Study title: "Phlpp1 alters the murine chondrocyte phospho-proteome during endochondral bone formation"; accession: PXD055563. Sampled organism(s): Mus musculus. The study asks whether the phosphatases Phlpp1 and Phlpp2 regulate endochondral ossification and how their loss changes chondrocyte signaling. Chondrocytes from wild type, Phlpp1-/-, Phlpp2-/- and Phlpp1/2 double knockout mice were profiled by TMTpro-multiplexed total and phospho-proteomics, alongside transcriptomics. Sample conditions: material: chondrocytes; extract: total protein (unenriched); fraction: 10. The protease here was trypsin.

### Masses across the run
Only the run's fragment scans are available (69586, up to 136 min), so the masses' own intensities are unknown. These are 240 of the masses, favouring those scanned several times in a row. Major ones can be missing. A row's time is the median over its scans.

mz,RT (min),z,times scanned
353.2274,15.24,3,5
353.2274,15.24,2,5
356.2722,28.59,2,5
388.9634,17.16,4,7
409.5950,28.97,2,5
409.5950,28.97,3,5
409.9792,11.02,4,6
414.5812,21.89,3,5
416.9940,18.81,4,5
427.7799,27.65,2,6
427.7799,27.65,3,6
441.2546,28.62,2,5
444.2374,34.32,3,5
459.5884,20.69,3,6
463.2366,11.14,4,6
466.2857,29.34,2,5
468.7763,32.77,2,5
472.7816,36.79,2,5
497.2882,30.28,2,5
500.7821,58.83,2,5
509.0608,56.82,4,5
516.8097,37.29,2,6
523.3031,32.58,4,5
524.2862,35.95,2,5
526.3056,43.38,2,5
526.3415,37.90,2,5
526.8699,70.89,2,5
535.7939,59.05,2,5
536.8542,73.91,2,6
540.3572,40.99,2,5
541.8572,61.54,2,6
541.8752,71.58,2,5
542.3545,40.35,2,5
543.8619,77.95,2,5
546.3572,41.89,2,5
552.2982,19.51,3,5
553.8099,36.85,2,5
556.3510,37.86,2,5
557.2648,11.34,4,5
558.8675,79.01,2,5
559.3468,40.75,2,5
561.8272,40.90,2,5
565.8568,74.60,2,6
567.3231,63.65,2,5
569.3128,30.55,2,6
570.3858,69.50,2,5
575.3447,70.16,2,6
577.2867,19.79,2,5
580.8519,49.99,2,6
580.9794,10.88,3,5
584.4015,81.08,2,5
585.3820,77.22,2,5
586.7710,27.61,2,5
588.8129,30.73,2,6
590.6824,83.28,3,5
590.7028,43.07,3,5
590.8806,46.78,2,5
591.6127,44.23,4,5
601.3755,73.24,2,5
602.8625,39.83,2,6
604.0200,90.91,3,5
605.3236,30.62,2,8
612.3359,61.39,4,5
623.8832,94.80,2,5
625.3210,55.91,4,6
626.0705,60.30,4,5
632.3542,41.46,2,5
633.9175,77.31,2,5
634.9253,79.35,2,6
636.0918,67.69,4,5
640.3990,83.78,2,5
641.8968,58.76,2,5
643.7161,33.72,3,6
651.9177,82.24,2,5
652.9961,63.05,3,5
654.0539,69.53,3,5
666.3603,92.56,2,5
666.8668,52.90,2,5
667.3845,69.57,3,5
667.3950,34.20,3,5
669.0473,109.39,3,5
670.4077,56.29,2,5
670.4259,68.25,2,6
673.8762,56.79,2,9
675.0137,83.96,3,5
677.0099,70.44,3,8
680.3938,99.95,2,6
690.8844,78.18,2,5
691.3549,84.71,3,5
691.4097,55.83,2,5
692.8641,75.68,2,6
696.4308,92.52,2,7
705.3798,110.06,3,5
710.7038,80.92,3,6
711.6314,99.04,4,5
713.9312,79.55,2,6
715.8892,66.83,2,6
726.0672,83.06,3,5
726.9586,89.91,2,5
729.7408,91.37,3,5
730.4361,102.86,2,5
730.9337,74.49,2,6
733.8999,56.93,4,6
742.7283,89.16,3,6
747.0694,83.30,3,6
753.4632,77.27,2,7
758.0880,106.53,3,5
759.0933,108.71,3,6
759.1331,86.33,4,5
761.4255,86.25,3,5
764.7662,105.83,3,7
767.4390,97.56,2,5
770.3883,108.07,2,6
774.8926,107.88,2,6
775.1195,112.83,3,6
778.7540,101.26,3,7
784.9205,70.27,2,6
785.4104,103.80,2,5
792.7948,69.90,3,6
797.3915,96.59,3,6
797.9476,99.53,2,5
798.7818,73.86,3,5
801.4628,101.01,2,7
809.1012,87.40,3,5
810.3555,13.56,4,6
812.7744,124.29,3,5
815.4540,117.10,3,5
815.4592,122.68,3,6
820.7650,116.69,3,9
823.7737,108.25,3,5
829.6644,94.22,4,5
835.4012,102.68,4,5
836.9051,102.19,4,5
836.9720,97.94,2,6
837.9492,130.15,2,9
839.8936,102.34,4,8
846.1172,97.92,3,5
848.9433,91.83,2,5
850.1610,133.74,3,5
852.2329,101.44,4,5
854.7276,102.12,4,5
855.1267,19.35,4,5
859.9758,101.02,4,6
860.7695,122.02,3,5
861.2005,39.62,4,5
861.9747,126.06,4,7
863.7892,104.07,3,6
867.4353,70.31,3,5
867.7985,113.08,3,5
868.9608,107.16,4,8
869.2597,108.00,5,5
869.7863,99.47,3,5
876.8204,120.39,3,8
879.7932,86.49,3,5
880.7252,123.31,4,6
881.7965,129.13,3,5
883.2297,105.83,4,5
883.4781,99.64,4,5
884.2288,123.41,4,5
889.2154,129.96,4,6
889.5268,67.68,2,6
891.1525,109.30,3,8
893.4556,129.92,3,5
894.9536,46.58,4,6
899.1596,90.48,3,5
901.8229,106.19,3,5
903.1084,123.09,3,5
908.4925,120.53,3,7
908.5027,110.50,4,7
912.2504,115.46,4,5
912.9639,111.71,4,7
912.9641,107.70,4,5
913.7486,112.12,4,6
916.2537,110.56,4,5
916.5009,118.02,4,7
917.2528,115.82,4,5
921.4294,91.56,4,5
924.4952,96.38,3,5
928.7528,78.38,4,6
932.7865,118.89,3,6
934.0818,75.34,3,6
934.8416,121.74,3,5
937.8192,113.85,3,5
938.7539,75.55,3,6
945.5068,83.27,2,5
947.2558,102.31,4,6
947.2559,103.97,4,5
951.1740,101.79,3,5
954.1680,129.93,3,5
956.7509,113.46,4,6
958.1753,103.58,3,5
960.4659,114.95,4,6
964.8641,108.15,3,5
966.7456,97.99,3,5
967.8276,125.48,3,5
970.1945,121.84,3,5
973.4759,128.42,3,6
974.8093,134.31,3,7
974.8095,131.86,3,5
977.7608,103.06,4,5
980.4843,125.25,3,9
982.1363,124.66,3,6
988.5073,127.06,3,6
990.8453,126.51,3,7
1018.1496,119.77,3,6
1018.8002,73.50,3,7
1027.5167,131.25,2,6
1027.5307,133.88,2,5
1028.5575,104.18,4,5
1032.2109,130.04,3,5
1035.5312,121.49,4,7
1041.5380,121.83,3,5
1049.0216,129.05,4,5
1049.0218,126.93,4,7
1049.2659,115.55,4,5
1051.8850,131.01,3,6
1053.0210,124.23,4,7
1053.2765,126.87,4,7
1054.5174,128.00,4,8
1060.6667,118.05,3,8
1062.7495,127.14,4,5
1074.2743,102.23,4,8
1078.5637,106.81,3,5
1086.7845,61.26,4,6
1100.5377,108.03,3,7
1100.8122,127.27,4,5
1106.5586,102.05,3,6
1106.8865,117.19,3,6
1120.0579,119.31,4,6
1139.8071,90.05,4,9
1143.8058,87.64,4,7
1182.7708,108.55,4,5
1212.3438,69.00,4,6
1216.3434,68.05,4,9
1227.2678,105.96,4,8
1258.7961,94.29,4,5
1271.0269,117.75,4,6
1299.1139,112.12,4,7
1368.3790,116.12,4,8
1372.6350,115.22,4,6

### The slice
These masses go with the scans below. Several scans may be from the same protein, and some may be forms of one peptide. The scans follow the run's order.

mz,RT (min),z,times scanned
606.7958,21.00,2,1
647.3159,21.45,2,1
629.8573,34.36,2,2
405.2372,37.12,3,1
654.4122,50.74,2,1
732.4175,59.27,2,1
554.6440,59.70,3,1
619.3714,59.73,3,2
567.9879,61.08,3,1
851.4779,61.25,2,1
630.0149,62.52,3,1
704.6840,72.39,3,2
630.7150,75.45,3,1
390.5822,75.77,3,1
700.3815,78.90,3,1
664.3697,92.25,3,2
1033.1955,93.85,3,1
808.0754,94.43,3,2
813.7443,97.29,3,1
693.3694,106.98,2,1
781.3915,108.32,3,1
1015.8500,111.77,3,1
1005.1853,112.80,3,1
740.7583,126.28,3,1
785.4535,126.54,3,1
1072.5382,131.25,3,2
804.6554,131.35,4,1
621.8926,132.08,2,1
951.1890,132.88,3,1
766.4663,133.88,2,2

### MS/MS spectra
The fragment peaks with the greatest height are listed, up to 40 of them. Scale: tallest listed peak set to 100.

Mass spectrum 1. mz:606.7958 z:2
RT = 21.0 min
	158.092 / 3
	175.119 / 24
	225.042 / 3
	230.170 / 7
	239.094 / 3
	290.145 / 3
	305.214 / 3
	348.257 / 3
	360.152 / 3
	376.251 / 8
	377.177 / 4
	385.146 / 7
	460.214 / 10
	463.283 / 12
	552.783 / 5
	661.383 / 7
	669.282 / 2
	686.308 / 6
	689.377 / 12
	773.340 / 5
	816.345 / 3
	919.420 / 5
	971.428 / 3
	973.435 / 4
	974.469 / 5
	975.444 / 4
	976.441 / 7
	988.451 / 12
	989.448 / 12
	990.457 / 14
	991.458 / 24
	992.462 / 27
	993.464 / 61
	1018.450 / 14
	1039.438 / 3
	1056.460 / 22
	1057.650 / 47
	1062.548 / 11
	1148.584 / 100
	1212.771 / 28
Peak annotations: 175.12 y1, 290.15 y2, 377.18 y3, 376.25 b1, 463.28 b2, 689.38 b4, 158.09 y1-17, 360.15 y3-17, 460.21 y4-64, 686.31 y6-64, 773.34 y7-64, 974.47 b7-64, 348.26 a1, 661.38 a4, 305.21 intact tag
Possible sequences:
1) [TMTpro]-ASPEM[Oxidation]SDR [0.90]
Protein: ELKS/Rab6-interacting/CAST family member 1 (Erc1, Q99MI1)

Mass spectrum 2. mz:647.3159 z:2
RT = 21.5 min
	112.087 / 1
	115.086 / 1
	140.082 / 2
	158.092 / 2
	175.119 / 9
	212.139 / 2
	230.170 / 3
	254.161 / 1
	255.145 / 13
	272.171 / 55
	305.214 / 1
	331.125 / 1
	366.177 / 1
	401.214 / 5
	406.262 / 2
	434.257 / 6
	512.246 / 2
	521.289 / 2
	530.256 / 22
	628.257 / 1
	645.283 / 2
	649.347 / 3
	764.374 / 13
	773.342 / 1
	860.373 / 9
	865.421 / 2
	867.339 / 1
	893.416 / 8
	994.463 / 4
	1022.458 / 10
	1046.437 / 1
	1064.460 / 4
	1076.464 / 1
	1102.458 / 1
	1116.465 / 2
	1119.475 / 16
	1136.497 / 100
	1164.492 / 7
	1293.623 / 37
Peak annotations: 175.12 y1, 272.17 y2, 401.21 y3, 530.26 y4, 645.28 y5, 773.34 y6, 860.37 y7, 434.26 b1, 521.29 b2, 649.35 b3, 764.37 b4, 893.42 b5, 1022.46 b6, 158.09 y1-17, 254.16 y2-18, 255.15 y2-17, 512.25 y4-18, 628.26 y5-17, 406.26 a1, 865.42 a5, 994.46 a6, 1293.62 parent, 331.13 int(SQD), 112.09 R-17 immonium, 305.21 intact tag
Possible sequences:
1) [TMTpro]-ESQDEEPR [0.99]
Protein: Epidermal growth factor receptor kinase substrate 8-like protein 2 (Eps8l2, Q99K30)

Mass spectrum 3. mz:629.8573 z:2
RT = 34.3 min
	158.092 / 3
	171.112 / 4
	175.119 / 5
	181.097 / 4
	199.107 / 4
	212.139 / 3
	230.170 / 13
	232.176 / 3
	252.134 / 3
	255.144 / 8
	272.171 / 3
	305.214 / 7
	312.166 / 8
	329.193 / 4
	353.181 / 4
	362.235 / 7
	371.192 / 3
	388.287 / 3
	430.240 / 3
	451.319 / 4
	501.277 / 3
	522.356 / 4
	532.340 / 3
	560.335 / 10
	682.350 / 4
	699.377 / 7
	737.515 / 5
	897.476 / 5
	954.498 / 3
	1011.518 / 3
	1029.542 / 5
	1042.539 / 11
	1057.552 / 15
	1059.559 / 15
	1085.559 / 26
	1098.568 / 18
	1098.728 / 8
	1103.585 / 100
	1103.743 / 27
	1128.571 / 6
Peak annotations: 175.12 y1, 272.17 y2, 329.19 y3, 430.24 y4, 501.28 y5, 699.38 y7, 897.48 y9, 362.24 b1, 560.34 b3, 158.09 y1-17, 255.14 y2-17, 312.17 y3-17, 682.35 y7-17, 532.34 a3, 305.21 intact tag
Possible sequences:
1) [TMTpro]-GPTPTATGPR [0.99]
Protein: MAP7 domain-containing protein 1 (Map7d1, A2AJI0)

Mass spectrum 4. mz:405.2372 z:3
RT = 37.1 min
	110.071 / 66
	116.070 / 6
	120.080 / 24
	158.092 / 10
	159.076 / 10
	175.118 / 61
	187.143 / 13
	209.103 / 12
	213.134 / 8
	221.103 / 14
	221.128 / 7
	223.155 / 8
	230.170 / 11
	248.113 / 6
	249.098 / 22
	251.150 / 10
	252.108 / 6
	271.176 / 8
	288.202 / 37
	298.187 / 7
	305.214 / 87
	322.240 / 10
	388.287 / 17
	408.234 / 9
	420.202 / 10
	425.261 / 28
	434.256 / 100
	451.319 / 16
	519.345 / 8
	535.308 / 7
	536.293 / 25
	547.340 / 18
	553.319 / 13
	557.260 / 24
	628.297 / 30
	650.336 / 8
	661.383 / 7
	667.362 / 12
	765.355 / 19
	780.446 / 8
Peak annotations: 175.12 y1, 288.20 y2, 425.26 y3, 213.13 y3^2, 553.32 y4, 667.36 y5, 780.45 y6, 434.26 b1, 547.34 b2, 661.38 b3, 158.09 y1-17, 271.18 y2-17, 408.23 y3-17, 535.31 y4-18, 536.29 y4-17, 650.34 y5-17, 519.35 a2, 223.16 int(HL-28), 251.15 int(HL), 110.07 H immonium, 305.21 intact tag
Possible sequences:
1) [TMTpro]-ELNQHLR [0.90]
2) [TMTpro]-EINQHIR [0.05]
These differ only by I and L, which have the same mass.
Protein: Transcription factor MafK (Mafk, Q61827) (or a close relative)

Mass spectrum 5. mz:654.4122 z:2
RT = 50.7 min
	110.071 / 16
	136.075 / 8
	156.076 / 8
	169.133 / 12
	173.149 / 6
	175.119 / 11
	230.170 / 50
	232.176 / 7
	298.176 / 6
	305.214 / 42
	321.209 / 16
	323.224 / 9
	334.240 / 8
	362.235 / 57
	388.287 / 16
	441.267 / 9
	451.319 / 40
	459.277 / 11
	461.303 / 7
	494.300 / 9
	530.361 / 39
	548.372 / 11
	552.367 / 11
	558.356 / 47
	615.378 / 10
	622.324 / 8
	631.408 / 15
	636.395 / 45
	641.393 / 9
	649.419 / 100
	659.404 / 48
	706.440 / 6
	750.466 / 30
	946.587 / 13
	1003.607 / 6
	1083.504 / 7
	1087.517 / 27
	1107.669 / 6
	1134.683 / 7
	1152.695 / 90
Peak annotations: 451.32 y1, 552.37 y2, 649.42 y3, 750.47 y4, 946.59 y6, 362.24 b1, 558.36 b3, 659.40 b4, 631.41 y3-18, 641.39 b4-18, 334.24 a1, 530.36 a3, 298.18 int(PVT), 305.21 intact tag
Possible sequences:
1) [TMTpro]-GPVTPTK[TMTpro] [0.99]
Protein: Transcription factor MafK (Mafk, Q61827)

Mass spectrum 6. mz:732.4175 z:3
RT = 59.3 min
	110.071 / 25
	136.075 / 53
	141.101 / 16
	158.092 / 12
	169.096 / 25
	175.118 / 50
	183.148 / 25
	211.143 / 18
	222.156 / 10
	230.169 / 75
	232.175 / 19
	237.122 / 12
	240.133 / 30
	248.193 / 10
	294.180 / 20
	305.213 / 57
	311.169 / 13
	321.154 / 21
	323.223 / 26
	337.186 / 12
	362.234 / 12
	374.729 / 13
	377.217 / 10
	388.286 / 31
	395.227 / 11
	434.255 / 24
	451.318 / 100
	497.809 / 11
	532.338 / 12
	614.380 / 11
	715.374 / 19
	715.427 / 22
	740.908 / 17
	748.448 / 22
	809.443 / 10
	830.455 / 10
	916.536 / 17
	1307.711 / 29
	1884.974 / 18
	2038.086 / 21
Peak annotations: 451.32 y1, 614.38 y2, 715.43 y3, 830.46 y4, 434.26 b1, 497.81 b3^2, 740.91 b7^2, 136.08 Y immonium, 305.21 intact tag
Possible sequences:
1) [TMTpro]-EK[TMTpro]QEEIDTYK[TMTpro] [0.99]
Protein: ELKS/Rab6-interacting/CAST family member 1 (Erc1, Q99MI1)

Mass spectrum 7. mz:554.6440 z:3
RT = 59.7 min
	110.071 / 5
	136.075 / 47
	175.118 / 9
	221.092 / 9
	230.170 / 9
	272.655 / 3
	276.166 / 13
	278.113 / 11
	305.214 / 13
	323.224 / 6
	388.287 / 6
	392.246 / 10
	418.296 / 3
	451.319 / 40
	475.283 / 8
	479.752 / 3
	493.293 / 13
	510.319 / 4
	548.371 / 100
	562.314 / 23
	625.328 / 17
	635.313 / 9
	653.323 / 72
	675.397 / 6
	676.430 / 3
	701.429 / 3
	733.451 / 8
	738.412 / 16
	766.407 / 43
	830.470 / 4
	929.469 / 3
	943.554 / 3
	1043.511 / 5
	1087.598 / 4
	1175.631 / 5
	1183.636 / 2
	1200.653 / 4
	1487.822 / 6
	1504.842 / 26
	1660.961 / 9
Peak annotations: 451.32 y1, 548.37 y2, 676.43 y4, 733.45 y5, 392.25 b1, 493.29 b2, 653.32 b3, 766.41 b4, 929.47 b5, 1043.51 b7, 475.28 b2-18, 635.31 b3-18, 625.33 a3, 738.41 a4, 221.09 int(YG), 278.11 int(YGG), 136.08 Y immonium, 305.21 intact tag
Possible sequences:
1) [TMTpro]-STC[Carbamidomethyl]IYGGAPK[TMTpro] [0.99]
Protein: Probable ATP-dependent RNA helicase DDX5 (Ddx5, Q61656) (or a close relative)

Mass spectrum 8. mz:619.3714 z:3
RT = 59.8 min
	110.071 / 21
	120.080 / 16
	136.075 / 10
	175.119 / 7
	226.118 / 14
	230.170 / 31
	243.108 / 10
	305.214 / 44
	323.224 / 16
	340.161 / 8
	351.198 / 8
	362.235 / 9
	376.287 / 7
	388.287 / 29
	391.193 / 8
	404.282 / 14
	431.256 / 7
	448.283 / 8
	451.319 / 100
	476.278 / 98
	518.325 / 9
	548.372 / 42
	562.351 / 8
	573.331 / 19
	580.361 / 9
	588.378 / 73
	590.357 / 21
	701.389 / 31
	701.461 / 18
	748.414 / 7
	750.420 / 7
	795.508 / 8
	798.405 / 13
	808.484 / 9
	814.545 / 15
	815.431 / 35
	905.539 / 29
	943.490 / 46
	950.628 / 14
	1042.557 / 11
Peak annotations: 451.32 y1, 588.38 y2, 701.46 y3, 814.55 y4, 362.24 b1, 476.28 b2, 573.33 b3, 701.39 b4, 815.43 b5, 943.49 b6, 1042.56 b7, 798.41 b5-17, 448.28 a2, 226.12 int(PQ), 243.11 int(QN), 340.16 int(NPQ), 110.07 H immonium, 305.21 intact tag
Possible sequences:
1) [TMTpro]-GNPQNQVLLHK[TMTpro] [0.99]
Protein: Inositol 1,4,5-trisphosphate-gated calcium channel ITPR2 (Itpr2, Q9Z329)

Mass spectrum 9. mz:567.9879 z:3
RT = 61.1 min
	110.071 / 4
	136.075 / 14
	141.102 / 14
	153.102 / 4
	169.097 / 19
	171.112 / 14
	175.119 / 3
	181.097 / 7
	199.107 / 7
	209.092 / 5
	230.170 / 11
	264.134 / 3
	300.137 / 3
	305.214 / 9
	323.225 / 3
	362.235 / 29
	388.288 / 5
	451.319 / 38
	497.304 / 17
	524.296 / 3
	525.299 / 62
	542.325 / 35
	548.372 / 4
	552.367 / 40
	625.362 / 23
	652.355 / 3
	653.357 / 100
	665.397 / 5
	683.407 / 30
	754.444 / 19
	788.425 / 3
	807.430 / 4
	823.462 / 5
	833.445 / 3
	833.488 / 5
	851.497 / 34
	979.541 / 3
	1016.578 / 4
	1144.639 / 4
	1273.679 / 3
Peak annotations: 451.32 y1, 552.37 y2, 683.41 y3, 754.44 y4, 851.50 y5, 362.24 b1, 525.30 b2, 653.36 b3, 665.40 y3-18, 833.49 y5-18, 833.45 b5-18, 497.30 a2, 625.36 a3, 141.10 int(PA-28), 169.10 int(PA), 171.11 int(PT-28), 181.10 int(PT-18), 199.11 int(PT), 300.14 int(PAM), 136.08 Y immonium, 305.21 intact tag
Possible sequences:
1) [TMTpro]-GYQPTPAMTK[TMTpro] [0.99]
Protein: Epidermal growth factor receptor kinase substrate 8-like protein 2 (Eps8l2, Q99K30)

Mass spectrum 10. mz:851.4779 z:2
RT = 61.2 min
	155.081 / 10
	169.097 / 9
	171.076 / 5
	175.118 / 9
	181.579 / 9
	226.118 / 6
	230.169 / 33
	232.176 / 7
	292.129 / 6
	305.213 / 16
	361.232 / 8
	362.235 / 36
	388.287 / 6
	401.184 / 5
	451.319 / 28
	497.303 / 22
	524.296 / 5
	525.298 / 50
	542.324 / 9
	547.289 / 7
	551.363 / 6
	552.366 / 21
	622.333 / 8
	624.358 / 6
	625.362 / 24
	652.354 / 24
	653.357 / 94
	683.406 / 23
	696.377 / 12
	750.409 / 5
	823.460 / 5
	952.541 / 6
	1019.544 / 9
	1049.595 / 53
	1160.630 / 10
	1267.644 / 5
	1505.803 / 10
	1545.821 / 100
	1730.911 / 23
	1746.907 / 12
Same neutral mass as scan 9, in a different charge state and at about the same time. Recurring here: scan 9's b1, b2, b3, y1, y2 and y3.
Peak annotations: 451.32 y1, 552.37 y2, 683.41 y3, 952.54 y6, 1049.60 y7, 362.24 b1, 525.30 b2, 653.36 b3, 750.41 b4, 1019.54 b7, 1160.63 y8-17, 497.30 a2, 625.36 a3, 169.10 int(PA), 226.12 int(QP), 292.13 int(YQ), 401.18 int(TPAM), 305.21 intact tag
Possible sequences:
1) [TMTpro]-GYQPTPAMTK[TMTpro] [0.99]
Protein: Epidermal growth factor receptor kinase substrate 8-like protein 2 (Eps8l2, Q99K30)

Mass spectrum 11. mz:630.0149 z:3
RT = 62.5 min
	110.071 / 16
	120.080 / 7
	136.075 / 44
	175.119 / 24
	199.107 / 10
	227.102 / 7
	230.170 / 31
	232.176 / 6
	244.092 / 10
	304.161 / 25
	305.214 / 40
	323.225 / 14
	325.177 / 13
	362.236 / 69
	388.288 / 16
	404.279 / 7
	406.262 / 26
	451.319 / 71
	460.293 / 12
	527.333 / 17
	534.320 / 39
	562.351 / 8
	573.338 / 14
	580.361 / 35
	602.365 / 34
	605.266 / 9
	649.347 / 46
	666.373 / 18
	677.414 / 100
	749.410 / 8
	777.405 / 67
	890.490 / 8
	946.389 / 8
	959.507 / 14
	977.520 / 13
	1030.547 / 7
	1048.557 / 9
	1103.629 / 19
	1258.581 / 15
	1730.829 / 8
Peak annotations: 451.32 y1, 580.36 y2, 677.41 y3, 406.26 b1, 534.32 b2, 649.35 b3, 777.41 b4, 890.49 b5, 977.52 b6, 1048.56 b7, 562.35 y2-18, 959.51 b6-18, 1030.55 b7-18, 749.41 a4, 199.11 int(PE-28), 227.10 int(PE), 244.09 int(QD), 136.08 Y immonium, 305.21 intact tag
Possible sequences:
1) [TMTpro]-TQDQLSAYPEK[TMTpro] [0.99]
Protein: Trafficking protein particle complex 8 (Trappc8, A0A286YCX6)

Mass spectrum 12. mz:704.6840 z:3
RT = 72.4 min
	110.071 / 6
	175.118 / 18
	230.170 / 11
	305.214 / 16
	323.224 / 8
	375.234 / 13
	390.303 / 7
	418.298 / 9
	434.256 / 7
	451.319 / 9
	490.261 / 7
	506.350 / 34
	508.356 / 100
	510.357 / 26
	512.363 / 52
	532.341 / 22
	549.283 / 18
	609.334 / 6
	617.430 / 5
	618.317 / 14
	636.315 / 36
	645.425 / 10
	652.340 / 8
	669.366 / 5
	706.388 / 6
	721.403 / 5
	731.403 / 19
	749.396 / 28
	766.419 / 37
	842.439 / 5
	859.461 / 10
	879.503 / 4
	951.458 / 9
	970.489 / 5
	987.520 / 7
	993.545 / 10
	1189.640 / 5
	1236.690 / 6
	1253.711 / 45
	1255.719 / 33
Peak annotations: 175.12 y1, 375.23 y3, 490.26 y4, 618.32 y5, 731.40 y6, 859.46 y7, 987.52 y8, 434.26 b1, 549.28 b2, 636.32 b3, 749.40 b4, 951.46 b6, 842.44 y7-17, 970.49 y8-17, 721.40 a4, 305.21 intact tag
Possible sequences:
1) [TMTpro]-EDSLSDSSQQLQDSLR [0.99]
Protein: ELKS/Rab6-interacting/CAST family member 1 (Erc1, Q99MI1)

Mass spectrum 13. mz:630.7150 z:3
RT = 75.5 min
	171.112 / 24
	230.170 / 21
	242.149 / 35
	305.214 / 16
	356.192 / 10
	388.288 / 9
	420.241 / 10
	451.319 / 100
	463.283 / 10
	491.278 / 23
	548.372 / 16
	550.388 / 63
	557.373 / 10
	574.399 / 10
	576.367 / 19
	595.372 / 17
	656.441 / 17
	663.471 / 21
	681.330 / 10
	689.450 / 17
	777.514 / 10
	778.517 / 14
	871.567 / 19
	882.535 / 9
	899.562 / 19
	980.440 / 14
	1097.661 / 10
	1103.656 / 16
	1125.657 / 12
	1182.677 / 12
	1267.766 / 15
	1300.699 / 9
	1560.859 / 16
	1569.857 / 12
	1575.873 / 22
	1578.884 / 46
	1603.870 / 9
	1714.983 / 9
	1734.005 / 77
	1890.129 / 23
Peak annotations: 451.32 y1, 595.37 y3, 574.40 b2, 899.56 b5, 1125.66 b7, 1182.68 b8, 557.37 b2-17, 656.44 b3-17, 882.54 b5-17, 871.57 a5, 1097.66 a7, 1890.13 parent, 305.21 intact tag
Possible sequences:
1) [TMTpro]-LRVPEPEGLGSK[TMTpro] [0.99]
Protein: Isoform PLEC-1A of Plectin (Plec, Q9QXS1-3)

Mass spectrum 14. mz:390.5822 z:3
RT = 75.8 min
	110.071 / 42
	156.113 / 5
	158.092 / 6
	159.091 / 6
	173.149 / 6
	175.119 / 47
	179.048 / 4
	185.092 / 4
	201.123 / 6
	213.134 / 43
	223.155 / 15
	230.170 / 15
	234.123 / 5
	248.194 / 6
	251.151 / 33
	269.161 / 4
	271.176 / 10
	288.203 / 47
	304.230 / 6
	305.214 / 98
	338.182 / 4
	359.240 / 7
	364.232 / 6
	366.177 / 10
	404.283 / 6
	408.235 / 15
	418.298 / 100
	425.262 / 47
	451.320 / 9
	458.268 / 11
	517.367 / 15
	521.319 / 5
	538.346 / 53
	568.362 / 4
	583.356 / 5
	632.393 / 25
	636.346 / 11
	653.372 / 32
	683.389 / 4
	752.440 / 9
Peak annotations: 175.12 y1, 288.20 y2, 425.26 y3, 213.13 y3^2, 538.35 y4, 653.37 y5, 752.44 y6, 418.30 b1, 517.37 b2, 632.39 b3, 158.09 y1-17, 271.18 y2-17, 408.24 y3-17, 521.32 y4-17, 636.35 y5-17, 223.16 int(LH-28), 251.15 int(LH), 364.23 int(LHL), 366.18 int(N[Deamidated]LH), 110.07 H immonium, 305.21 intact tag
Possible sequences:
1) [TMTpro]-LVN[Deamidated]LHLR [0.99]
Protein: Ferritin light chain 1 (Ftl1, P29391)

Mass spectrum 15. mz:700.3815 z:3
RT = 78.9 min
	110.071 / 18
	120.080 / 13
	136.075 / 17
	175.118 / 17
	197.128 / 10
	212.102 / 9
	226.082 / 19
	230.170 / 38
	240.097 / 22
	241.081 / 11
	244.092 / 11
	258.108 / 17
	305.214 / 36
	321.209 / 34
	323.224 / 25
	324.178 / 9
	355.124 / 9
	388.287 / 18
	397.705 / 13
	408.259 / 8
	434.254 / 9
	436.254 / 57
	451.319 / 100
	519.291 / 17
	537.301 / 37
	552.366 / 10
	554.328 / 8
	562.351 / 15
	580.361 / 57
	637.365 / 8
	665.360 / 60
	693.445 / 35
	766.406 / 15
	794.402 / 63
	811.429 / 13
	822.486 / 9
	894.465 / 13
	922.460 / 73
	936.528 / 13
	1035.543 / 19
Peak annotations: 451.32 y1, 580.36 y2, 693.45 y3, 822.49 y4, 936.53 y5, 436.25 b1, 537.30 b2, 665.36 b3, 794.40 b4, 922.46 b5, 1035.54 b6, 562.35 y2-18, 519.29 b2-18, 408.26 a1, 637.37 a3, 766.41 a4, 894.47 a5, 226.08 int(NE-18), 240.10 int(QE-18), 244.09 int(NE), 258.11 int(QE), 305.21 intact tag
Possible sequences:
1) [TMTpro]-MTQEQLQNELEK[TMTpro] [0.99]
Protein: ELKS/Rab6-interacting/CAST family member 1 (Erc1, Q99MI1)

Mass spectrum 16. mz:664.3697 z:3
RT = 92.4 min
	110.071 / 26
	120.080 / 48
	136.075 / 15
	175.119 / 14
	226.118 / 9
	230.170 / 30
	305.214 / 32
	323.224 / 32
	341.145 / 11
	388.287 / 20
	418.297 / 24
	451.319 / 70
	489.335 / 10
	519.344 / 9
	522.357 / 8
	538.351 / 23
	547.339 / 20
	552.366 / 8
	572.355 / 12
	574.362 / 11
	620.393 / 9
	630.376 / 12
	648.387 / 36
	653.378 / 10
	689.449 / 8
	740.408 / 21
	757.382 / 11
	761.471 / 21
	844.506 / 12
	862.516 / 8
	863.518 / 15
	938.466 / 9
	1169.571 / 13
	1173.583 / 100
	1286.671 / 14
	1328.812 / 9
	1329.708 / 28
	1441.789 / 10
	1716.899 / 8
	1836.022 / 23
Peak annotations: 451.32 y1, 538.35 y2, 653.38 y3, 740.41 y4, 418.30 b1, 547.34 b2, 648.39 b3, 761.47 b4, 862.52 b5, 630.38 b3-18, 844.51 b5-18, 519.34 a2, 620.39 a3, 120.08 F immonium, 305.21 intact tag
Possible sequences:
1) [TMTpro]-LETLTNQFSDSK[TMTpro] [0.99]
Protein: ELKS/Rab6-interacting/CAST family member 1 (Erc1, Q99MI1)

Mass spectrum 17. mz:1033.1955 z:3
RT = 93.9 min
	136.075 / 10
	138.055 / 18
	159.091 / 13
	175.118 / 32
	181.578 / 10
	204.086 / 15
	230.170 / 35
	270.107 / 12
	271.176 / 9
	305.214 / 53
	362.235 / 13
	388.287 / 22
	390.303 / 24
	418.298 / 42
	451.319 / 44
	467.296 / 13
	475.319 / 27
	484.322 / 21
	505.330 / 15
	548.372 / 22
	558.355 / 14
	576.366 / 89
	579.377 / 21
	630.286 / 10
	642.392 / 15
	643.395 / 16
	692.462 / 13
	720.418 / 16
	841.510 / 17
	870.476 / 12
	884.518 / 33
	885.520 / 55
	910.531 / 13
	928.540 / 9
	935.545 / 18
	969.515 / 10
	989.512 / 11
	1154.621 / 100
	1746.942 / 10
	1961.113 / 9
Peak annotations: 451.32 y1, 579.38 y2, 692.46 y3, 935.55 y5, 362.24 b1, 475.32 b2, 576.37 b3, 841.51 b6, 928.54 b7, 558.36 b3-18, 910.53 b7-18, 548.37 a3, 630.29 int(PPASYN), 136.08 Y immonium, 159.09 W immonium, 305.21 intact tag
Possible sequences:
1) [TMTpro]-GLTPPASYNADGEQAAWENELQK[TMTpro] [0.90]
Protein: a variant or close relative of ELKS/Rab6-interacting/CAST family member 1 (Erc1, Q99MI1)

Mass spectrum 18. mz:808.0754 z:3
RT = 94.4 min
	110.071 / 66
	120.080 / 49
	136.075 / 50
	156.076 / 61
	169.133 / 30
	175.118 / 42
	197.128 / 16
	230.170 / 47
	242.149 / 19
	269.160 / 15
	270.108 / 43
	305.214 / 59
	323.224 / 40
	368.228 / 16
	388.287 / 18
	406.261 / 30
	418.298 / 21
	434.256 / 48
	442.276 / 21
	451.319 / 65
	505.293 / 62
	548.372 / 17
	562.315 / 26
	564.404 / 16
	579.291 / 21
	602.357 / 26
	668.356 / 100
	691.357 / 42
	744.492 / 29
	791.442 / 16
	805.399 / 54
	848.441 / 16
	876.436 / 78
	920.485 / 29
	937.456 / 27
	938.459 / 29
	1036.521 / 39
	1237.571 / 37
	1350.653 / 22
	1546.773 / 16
Peak annotations: 175.12 y1, 579.29 y5, 791.44 y7, 920.49 y8, 1237.57 y11, 1350.65 y12, 1546.77 y14, 434.26 b1, 505.29 b2, 562.32 b3, 691.36 b4, 805.40 b5, 876.44 b6, 406.26 a1, 848.44 a6, 305.21 intact tag
Possible sequences:
1) [TMTpro]-EAGENAPVLSDDELVSMSVR [0.99]
Protein: Transcription factor MafK (Mafk, Q61827)

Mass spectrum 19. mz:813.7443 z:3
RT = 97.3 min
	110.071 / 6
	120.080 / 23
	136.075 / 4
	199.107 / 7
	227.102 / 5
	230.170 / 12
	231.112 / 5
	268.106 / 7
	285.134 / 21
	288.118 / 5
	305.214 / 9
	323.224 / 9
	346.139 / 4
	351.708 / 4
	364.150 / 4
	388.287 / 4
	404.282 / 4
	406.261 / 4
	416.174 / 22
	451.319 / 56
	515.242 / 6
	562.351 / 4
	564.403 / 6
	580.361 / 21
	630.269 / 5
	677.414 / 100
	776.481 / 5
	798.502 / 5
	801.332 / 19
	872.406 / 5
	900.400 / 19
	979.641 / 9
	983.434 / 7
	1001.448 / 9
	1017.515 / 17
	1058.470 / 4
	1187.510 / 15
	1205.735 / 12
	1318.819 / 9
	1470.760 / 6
Peak annotations: 451.32 y1, 580.36 y2, 677.41 y3, 776.48 y4, 285.13 b2, 416.17 b3, 515.24 b4, 630.27 b5, 801.33 b7, 900.40 b8, 1001.45 b9, 1058.47 b10, 1187.51 b11, 562.35 y2-18, 983.43 b9-18, 872.41 a8, 199.11 int(PE-28), 227.10 int(PE), 288.12 int(TGE), 346.14 int(MVD), 364.15 int(FTD), 110.07 H immonium, 120.08 F immonium, 305.21 intact tag
Possible sequences:
1) FHMVDGNVTGEFTDLVPEK[TMTpro] [0.99]
Protein: Activator of 90 kDa heat shock protein ATPase homolog 1 (Ahsa1, Q8BK64)

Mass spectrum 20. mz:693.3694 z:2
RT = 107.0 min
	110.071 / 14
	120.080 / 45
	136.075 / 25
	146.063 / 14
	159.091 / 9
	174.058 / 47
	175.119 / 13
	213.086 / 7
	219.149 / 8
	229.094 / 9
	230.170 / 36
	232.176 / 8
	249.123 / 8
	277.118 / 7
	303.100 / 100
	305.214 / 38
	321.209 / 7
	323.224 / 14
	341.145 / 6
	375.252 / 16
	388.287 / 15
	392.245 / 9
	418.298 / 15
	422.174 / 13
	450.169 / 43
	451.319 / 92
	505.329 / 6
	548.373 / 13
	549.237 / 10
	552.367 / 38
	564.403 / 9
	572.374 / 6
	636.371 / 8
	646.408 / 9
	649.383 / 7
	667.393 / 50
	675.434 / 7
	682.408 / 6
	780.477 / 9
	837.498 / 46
Peak annotations: 451.32 y1, 837.50 y5, 174.06 b1, 303.10 b2, 450.17 b3, 549.24 b4, 146.06 a1, 422.17 a3, 249.12 int(EF-28), 277.12 int(EF), 120.08 F immonium, 305.21 intact tag
Possible sequences:
1) [Acetyl]-MEFVLSADK[TMTpro] [0.95]
Protein: Olfactory receptor (Or10ag57, Q8VGT9)

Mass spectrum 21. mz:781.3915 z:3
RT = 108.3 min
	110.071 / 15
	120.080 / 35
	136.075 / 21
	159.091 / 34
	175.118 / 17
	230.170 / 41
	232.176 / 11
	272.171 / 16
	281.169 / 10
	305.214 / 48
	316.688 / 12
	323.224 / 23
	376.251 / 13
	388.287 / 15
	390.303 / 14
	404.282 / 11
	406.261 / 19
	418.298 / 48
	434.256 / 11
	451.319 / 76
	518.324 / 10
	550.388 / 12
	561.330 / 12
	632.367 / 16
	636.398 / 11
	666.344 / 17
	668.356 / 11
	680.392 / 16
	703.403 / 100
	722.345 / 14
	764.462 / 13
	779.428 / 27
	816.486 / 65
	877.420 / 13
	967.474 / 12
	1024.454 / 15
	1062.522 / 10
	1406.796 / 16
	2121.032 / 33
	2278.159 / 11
Peak annotations: 175.12 y1, 272.17 y2, 434.26 b1, 666.34 b3, 779.43 b4, 406.26 a1, 159.09 W immonium, 305.21 intact tag
Possible sequences:
1) [TMTpro]-EMTLWESLGETWM[Oxidation]RPR [0.90]
Protein: Epidermal growth factor receptor kinase substrate 8-like protein 2 (Eps8l2, Q99K30)

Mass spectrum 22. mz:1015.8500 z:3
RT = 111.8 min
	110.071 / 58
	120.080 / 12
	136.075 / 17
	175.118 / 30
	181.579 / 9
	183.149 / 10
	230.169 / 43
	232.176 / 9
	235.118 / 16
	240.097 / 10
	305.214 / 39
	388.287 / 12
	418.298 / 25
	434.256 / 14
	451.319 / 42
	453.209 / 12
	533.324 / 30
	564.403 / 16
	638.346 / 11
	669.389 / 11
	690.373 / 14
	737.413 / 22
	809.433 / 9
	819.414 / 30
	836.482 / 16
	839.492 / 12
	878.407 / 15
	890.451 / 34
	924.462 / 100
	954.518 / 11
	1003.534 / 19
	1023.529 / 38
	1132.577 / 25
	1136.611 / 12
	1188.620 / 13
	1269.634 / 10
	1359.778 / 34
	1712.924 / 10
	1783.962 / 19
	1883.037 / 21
Peak annotations: 451.32 y1, 669.39 y2, 839.49 y4, 954.52 y5, 1188.62 y7, 418.30 b1, 533.32 b2, 809.43 b4, 924.46 b5, 1023.53 b6, 1136.61 b7, 110.07 H immonium, 120.08 F immonium, 305.21 intact tag
Possible sequences:
1) [TMTpro]-IDFEDVIAEPEGTHSFDGIW[Dioxidation]K[TMTpro] [0.90]
Protein: Caveolin-1 (Cav1, P49817)

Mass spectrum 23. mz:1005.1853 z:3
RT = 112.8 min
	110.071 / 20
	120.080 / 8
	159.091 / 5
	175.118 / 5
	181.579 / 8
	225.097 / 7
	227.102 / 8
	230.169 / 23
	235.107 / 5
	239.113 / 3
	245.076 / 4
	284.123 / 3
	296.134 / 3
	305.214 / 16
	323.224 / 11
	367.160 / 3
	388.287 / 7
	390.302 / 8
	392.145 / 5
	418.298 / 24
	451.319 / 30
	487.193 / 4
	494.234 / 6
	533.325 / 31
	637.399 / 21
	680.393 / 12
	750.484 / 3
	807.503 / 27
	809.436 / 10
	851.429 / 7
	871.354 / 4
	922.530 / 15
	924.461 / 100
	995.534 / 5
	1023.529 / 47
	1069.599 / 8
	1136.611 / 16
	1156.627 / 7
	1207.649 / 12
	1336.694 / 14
Relative to scan 22, the neutral mass is about 31.99 Da lighter. Recurring here: that scan's b1, b2, b4, b5, b6, b7 and y1. Moved by the same mass: scan 22's y2 to 637.40, y4 to 807.50, y5 to 922.53, y7 to 1156.63.
Peak annotations: 451.32 y1, 637.40 y2, 750.48 y3, 807.50 y4, 922.53 y5, 1069.60 y6, 1156.63 y7, 418.30 b1, 533.33 b2, 680.39 b3, 809.44 b4, 924.46 b5, 1023.53 b6, 1136.61 b7, 1207.65 b8, 1336.69 b9, 390.30 a1, 995.53 a6, 225.10 int(HS), 227.10 int(EP), 235.11 int(SF), 239.11 int(TH), 245.08 int(ED), 284.12 int(PEG), 296.13 int(GTH), 392.15 int(DFE), 487.19 int(HSFD), 110.07 H immonium, 120.08 F immonium, 159.09 W immonium, 305.21 intact tag
Possible sequences:
1) [TMTpro]-IDFEDVIAEPEGTHSFDGIWK[TMTpro] [0.99]
Protein: Caveolin-1 (Cav1, P49817)

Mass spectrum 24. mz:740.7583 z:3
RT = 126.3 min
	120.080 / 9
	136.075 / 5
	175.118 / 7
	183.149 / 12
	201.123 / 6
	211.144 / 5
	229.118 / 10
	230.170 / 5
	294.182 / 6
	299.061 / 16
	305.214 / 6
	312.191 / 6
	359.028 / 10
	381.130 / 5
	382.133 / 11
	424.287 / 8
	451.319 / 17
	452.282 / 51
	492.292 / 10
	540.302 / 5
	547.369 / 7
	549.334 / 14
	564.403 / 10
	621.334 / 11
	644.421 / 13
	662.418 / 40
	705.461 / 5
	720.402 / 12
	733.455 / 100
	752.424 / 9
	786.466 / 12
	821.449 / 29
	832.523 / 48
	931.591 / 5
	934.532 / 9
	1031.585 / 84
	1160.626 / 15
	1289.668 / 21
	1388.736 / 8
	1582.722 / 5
Peak annotations: 175.12 y1, 492.29 y4, 621.33 y5, 720.40 y6, 821.45 y7, 934.53 y8, 1031.59 y9, 1160.63 y10, 1289.67 y11, 1388.74 y12, 452.28 b1, 549.33 b2, 662.42 b3, 733.46 b4, 832.52 b5, 931.59 b6, 424.29 a1, 705.46 a4, 183.15 int(PL-28), 201.12 int(TV), 211.14 int(PL), 229.12 int(VE), 294.18 int(PIT-18), 312.19 int(PIT), 540.30 int(PITVE), 120.08 F immonium, 305.21 intact tag
Possible sequences:
1) [TMTpro]-FPLAVVEEPITVEVAFR [0.99]
Protein: Trafficking protein particle complex 8 (Trappc8, A0A286YCX6)

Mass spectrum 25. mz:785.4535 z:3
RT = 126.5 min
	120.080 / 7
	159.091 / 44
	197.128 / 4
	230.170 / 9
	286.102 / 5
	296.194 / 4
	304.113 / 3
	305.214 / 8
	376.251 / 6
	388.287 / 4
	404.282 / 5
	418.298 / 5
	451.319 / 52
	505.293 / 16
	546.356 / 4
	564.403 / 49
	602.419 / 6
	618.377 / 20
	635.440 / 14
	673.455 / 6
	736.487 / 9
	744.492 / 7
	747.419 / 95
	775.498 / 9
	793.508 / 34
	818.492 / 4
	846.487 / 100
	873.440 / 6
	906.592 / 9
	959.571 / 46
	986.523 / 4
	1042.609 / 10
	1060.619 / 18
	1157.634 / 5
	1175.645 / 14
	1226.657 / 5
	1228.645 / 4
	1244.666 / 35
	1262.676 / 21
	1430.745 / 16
Peak annotations: 451.32 y1, 564.40 y2, 635.44 y3, 736.49 y4, 793.51 y5, 906.59 y6, 376.25 b1, 505.29 b2, 618.38 b3, 747.42 b4, 846.49 b5, 959.57 b6, 1060.62 b7, 1175.65 b8, 1262.68 b9, 775.50 y5-18, 1042.61 b7-18, 1157.63 b8-18, 1244.67 b9-18, 1430.75 b10-18, 818.49 a5, 286.10 int(TDS-18), 304.11 int(TDS), 159.09 W immonium, 305.21 intact tag
Possible sequences:
1) [TMTpro]-AEIEVLTDSWLGTALK[TMTpro] [0.99]
Protein: Protein phosphatase EYA3 (Eya3, P97480)

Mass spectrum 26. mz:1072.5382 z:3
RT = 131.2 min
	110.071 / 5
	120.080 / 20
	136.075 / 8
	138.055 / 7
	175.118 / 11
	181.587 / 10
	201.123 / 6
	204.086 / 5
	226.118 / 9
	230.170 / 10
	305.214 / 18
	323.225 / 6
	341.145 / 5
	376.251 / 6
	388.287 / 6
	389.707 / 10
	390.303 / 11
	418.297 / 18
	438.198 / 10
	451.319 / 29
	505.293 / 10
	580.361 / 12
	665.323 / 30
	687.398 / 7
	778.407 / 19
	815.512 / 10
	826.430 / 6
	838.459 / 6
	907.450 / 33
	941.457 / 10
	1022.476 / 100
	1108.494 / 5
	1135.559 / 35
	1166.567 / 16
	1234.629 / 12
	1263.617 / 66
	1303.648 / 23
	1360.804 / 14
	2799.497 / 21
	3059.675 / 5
Peak annotations: 451.32 y1, 580.36 y2, 826.43 y4, 941.46 y5, 1166.57 y7, 1263.62 y8, 376.25 b1, 505.29 b2, 665.32 b3, 778.41 b4, 907.45 b5, 1022.48 b6, 1135.56 b7, 1234.63 b8, 1303.65 b9-18, 226.12 int(PQ), 341.15 int(PQD), 438.20 int(PPQD), 120.08 F immonium, 305.21 intact tag
Possible sequences:
1) [TMTpro]-AEC[Carbamidomethyl]LEDLVSFIIEEPPQDMDEK[TMTpro] [0.99]
Protein: Serine/threonine-protein phosphatase 6 regulatory subunit 3 (Ppp6r3, Q922D4)

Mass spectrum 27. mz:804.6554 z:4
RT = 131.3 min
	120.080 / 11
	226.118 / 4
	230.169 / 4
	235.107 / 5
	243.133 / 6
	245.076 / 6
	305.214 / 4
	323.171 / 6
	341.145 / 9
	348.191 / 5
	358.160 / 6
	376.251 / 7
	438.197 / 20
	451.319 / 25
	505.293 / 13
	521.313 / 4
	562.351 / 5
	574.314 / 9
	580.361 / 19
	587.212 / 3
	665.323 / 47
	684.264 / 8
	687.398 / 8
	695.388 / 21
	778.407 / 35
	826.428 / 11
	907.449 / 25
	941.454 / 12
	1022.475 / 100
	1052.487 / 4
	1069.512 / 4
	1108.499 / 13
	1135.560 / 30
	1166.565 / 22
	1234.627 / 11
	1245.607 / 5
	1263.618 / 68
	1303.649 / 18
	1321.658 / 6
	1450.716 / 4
Same neutral mass as scan 26, in a different charge state and at about the same time. The peaks in common include scan 26's b7, b8, y1, y2, y4, y5, y7 and y8.
Peak annotations: 451.32 y1, 580.36 y2, 695.39 y3, 826.43 y4, 941.45 y5, 1069.51 y6, 1166.57 y7, 1263.62 y8, 376.25 b1, 505.29 b2, 665.32 b3, 778.41 b4, 907.45 b5, 1022.48 b6, 1135.56 b7, 1234.63 b8, 1321.66 b9, 562.35 y2-18, 1052.49 y6-17, 1245.61 y8-18, 1303.65 b9-18, 1450.72 b10-18, 226.12 int(PQ), 235.11 int(SF), 243.13 int(LE), 245.08 int(ED), 323.17 int(PPQ), 341.15 int(PQD), 348.19 int(SFI), 358.16 int(LED), 438.20 int(PPQD), 587.21 int(PQDMD), 684.26 int(PPQDMD), 120.08 F immonium, 305.21 intact tag
Possible sequences:
1) [TMTpro]-AEC[Carbamidomethyl]LEDLVSFIIEEPPQDMDEK[TMTpro] [0.99]
Protein: Serine/threonine-protein phosphatase 6 regulatory subunit 3 (Ppp6r3, Q922D4)

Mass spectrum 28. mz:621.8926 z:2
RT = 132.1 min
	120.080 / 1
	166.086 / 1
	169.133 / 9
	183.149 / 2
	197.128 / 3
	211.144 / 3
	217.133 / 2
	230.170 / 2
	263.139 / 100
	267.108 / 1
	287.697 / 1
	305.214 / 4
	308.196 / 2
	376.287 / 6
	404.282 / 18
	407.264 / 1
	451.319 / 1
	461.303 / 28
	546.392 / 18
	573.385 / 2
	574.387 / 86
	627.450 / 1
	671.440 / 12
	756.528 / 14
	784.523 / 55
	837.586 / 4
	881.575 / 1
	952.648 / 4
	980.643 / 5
Peak annotations: 166.09 y1, 263.14 y2, 404.28 b1, 461.30 b2, 574.39 b3, 671.44 b4, 784.52 b5, 881.58 b6, 980.64 b7, 376.29 a1, 546.39 a3, 756.53 a5, 952.65 a7, 169.13 int(PV-28), 183.15 int(LP-28), 197.13 int(PV), 211.14 int(LP), 308.20 int(PLP), 407.26 int(PLPV), 120.08 F immonium, 305.21 intact tag
Possible sequences:
1) [TMTpro]-VGLPLPVPF [0.99]
Protein: Epidermal growth factor receptor kinase substrate 8-like protein 2 (Eps8l2, Q99K30)

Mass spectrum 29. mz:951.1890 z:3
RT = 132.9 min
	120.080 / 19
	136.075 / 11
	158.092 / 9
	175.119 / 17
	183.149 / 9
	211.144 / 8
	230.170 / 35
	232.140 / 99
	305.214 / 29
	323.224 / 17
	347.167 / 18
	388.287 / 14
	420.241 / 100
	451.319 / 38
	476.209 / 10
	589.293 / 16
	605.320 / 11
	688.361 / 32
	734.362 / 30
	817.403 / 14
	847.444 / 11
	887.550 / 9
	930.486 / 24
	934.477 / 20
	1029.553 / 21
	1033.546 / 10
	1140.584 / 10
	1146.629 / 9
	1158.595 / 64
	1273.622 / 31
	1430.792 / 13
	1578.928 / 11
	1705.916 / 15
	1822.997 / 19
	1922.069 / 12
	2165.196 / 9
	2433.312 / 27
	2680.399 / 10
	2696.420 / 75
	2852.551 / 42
Peak annotations: 175.12 y1, 232.14 y2, 347.17 y3, 476.21 y4, 589.29 y5, 688.36 y6, 817.40 y7, 930.49 y8, 1029.55 y9, 1158.60 y10, 1273.62 y11, 1705.92 y12, 420.24 b1, 605.32 b3, 734.36 b4, 847.44 b5, 934.48 b6, 1033.55 b7, 1146.63 b8, 1578.93 b9, 1823.00 b11, 1922.07 b12, 158.09 y1-17, 1140.58 y10-18, 305.21 intact tag
Possible sequences:
1) [TMTpro]-N[Deamidated]ANELSVLK[TMTpro]DEVLEVLEDGR [0.98]
Protein: Epidermal growth factor receptor kinase substrate 8-like protein 2 (Eps8l2, Q99K30)

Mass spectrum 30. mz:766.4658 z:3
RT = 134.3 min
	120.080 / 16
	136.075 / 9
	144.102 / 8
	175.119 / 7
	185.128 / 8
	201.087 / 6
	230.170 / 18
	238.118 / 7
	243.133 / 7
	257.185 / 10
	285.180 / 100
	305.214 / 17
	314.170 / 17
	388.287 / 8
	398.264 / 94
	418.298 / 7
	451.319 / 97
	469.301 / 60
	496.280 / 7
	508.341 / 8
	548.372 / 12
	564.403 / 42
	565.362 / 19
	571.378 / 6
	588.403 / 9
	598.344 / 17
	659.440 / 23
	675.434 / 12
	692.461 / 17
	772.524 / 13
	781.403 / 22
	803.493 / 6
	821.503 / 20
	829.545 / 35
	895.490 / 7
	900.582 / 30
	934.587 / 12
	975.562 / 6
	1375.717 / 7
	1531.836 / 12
Peak annotations: none made
Possible sequences: none found

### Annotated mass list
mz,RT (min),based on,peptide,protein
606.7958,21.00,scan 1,[TMTpro]-ASPEM[Oxidation]SDR,Erc1
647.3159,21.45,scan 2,[TMTpro]-ESQDEEPR,Eps8l2
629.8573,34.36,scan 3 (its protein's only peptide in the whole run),[TMTpro]-GPTPTATGPR,Map7d1 (rests on one peptide)
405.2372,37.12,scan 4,[TMTpro]-ELNQHLR,Mafk (or a close relative)
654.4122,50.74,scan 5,[TMTpro]-GPVTPTK[TMTpro],Mafk
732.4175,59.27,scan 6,[TMTpro]-EK[TMTpro]QEEIDTYK[TMTpro],Erc1
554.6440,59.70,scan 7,[TMTpro]-STC[Carbamidomethyl]IYGGAPK[TMTpro],Ddx5 (or a close relative)
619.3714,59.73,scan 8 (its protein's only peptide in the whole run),[TMTpro]-GNPQNQVLLHK[TMTpro],Itpr2 (rests on one peptide)
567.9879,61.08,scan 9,[TMTpro]-GYQPTPAMTK[TMTpro],Eps8l2
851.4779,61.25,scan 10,[TMTpro]-GYQPTPAMTK[TMTpro],Eps8l2
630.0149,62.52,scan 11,[TMTpro]-TQDQLSAYPEK[TMTpro],Trappc8
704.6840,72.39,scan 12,[TMTpro]-EDSLSDSSQQLQDSLR,Erc1
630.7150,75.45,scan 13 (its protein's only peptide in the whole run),[TMTpro]-LRVPEPEGLGSK[TMTpro],Plec (rests on one peptide)
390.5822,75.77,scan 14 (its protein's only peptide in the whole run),[TMTpro]-LVN[Deamidated]LHLR,Ftl1 (rests on one peptide)
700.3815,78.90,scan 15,[TMTpro]-MTQEQLQNELEK[TMTpro],Erc1
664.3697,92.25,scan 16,[TMTpro]-LETLTNQFSDSK[TMTpro],Erc1
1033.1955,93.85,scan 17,[TMTpro]-GLTPPASYNADGEQAAWENELQK[TMTpro],a variant or close relative of Erc1
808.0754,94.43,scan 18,[TMTpro]-EAGENAPVLSDDELVSMSVR,Mafk
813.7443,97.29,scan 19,FHMVDGNVTGEFTDLVPEK[TMTpro],Ahsa1
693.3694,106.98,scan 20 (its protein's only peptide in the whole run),[Acetyl]-MEFVLSADK[TMTpro],Or10ag57 (rests on one peptide)
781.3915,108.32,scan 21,[TMTpro]-EMTLWESLGETWM[Oxidation]RPR,Eps8l2
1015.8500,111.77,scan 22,[TMTpro]-IDFEDVIAEPEGTHSFDGIW[Dioxidation]K[TMTpro],Cav1
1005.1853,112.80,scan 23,[TMTpro]-IDFEDVIAEPEGTHSFDGIWK[TMTpro],Cav1
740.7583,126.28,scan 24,[TMTpro]-FPLAVVEEPITVEVAFR,Trappc8
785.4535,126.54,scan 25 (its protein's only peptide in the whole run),[TMTpro]-AEIEVLTDSWLGTALK[TMTpro],Eya3 (rests on one peptide)
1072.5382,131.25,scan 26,[TMTpro]-AEC[Carbamidomethyl]LEDLVSFIIEEPPQDMDEK[TMTpro],Ppp6r3
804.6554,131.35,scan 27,[TMTpro]-AEC[Carbamidomethyl]LEDLVSFIIEEPPQDMDEK[TMTpro],Ppp6r3
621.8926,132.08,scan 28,[TMTpro]-VGLPLPVPF,Eps8l2
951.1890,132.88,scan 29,[TMTpro]-N[Deamidated]ANELSVLK[TMTpro]DEVLEVLEDGR,Eps8l2
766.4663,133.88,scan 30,unlabelled,-

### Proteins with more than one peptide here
- Scans 1, 6, 12, 15, 16 and 17: 6 peptides of ELKS/Rab6-interacting/CAST family member 1 (Erc1, Q99MI1) or of its close relatives.
- Scans 2, 9, 10, 21, 28 and 29: 5 peptides of Epidermal growth factor receptor kinase substrate 8-like protein 2 (Eps8l2, Q99K30). These scans cover residues 224-232, 241-248, 391-406, 489-498 and 510-529 of its 729 residues.
- Scans 4, 5 and 18: 3 peptides of Transcription factor MafK (Mafk, Q61827). These scans cover residues 16-42 and 124-130 of its 156 residues. 1 of the peptides could also come from a close relative.
- Scans 11 and 24: 2 peptides of Trafficking protein particle complex 8 (Trappc8, A0A286YCX6). These scans cover residues 746-762 and 1210-1220 of its 1437 residues.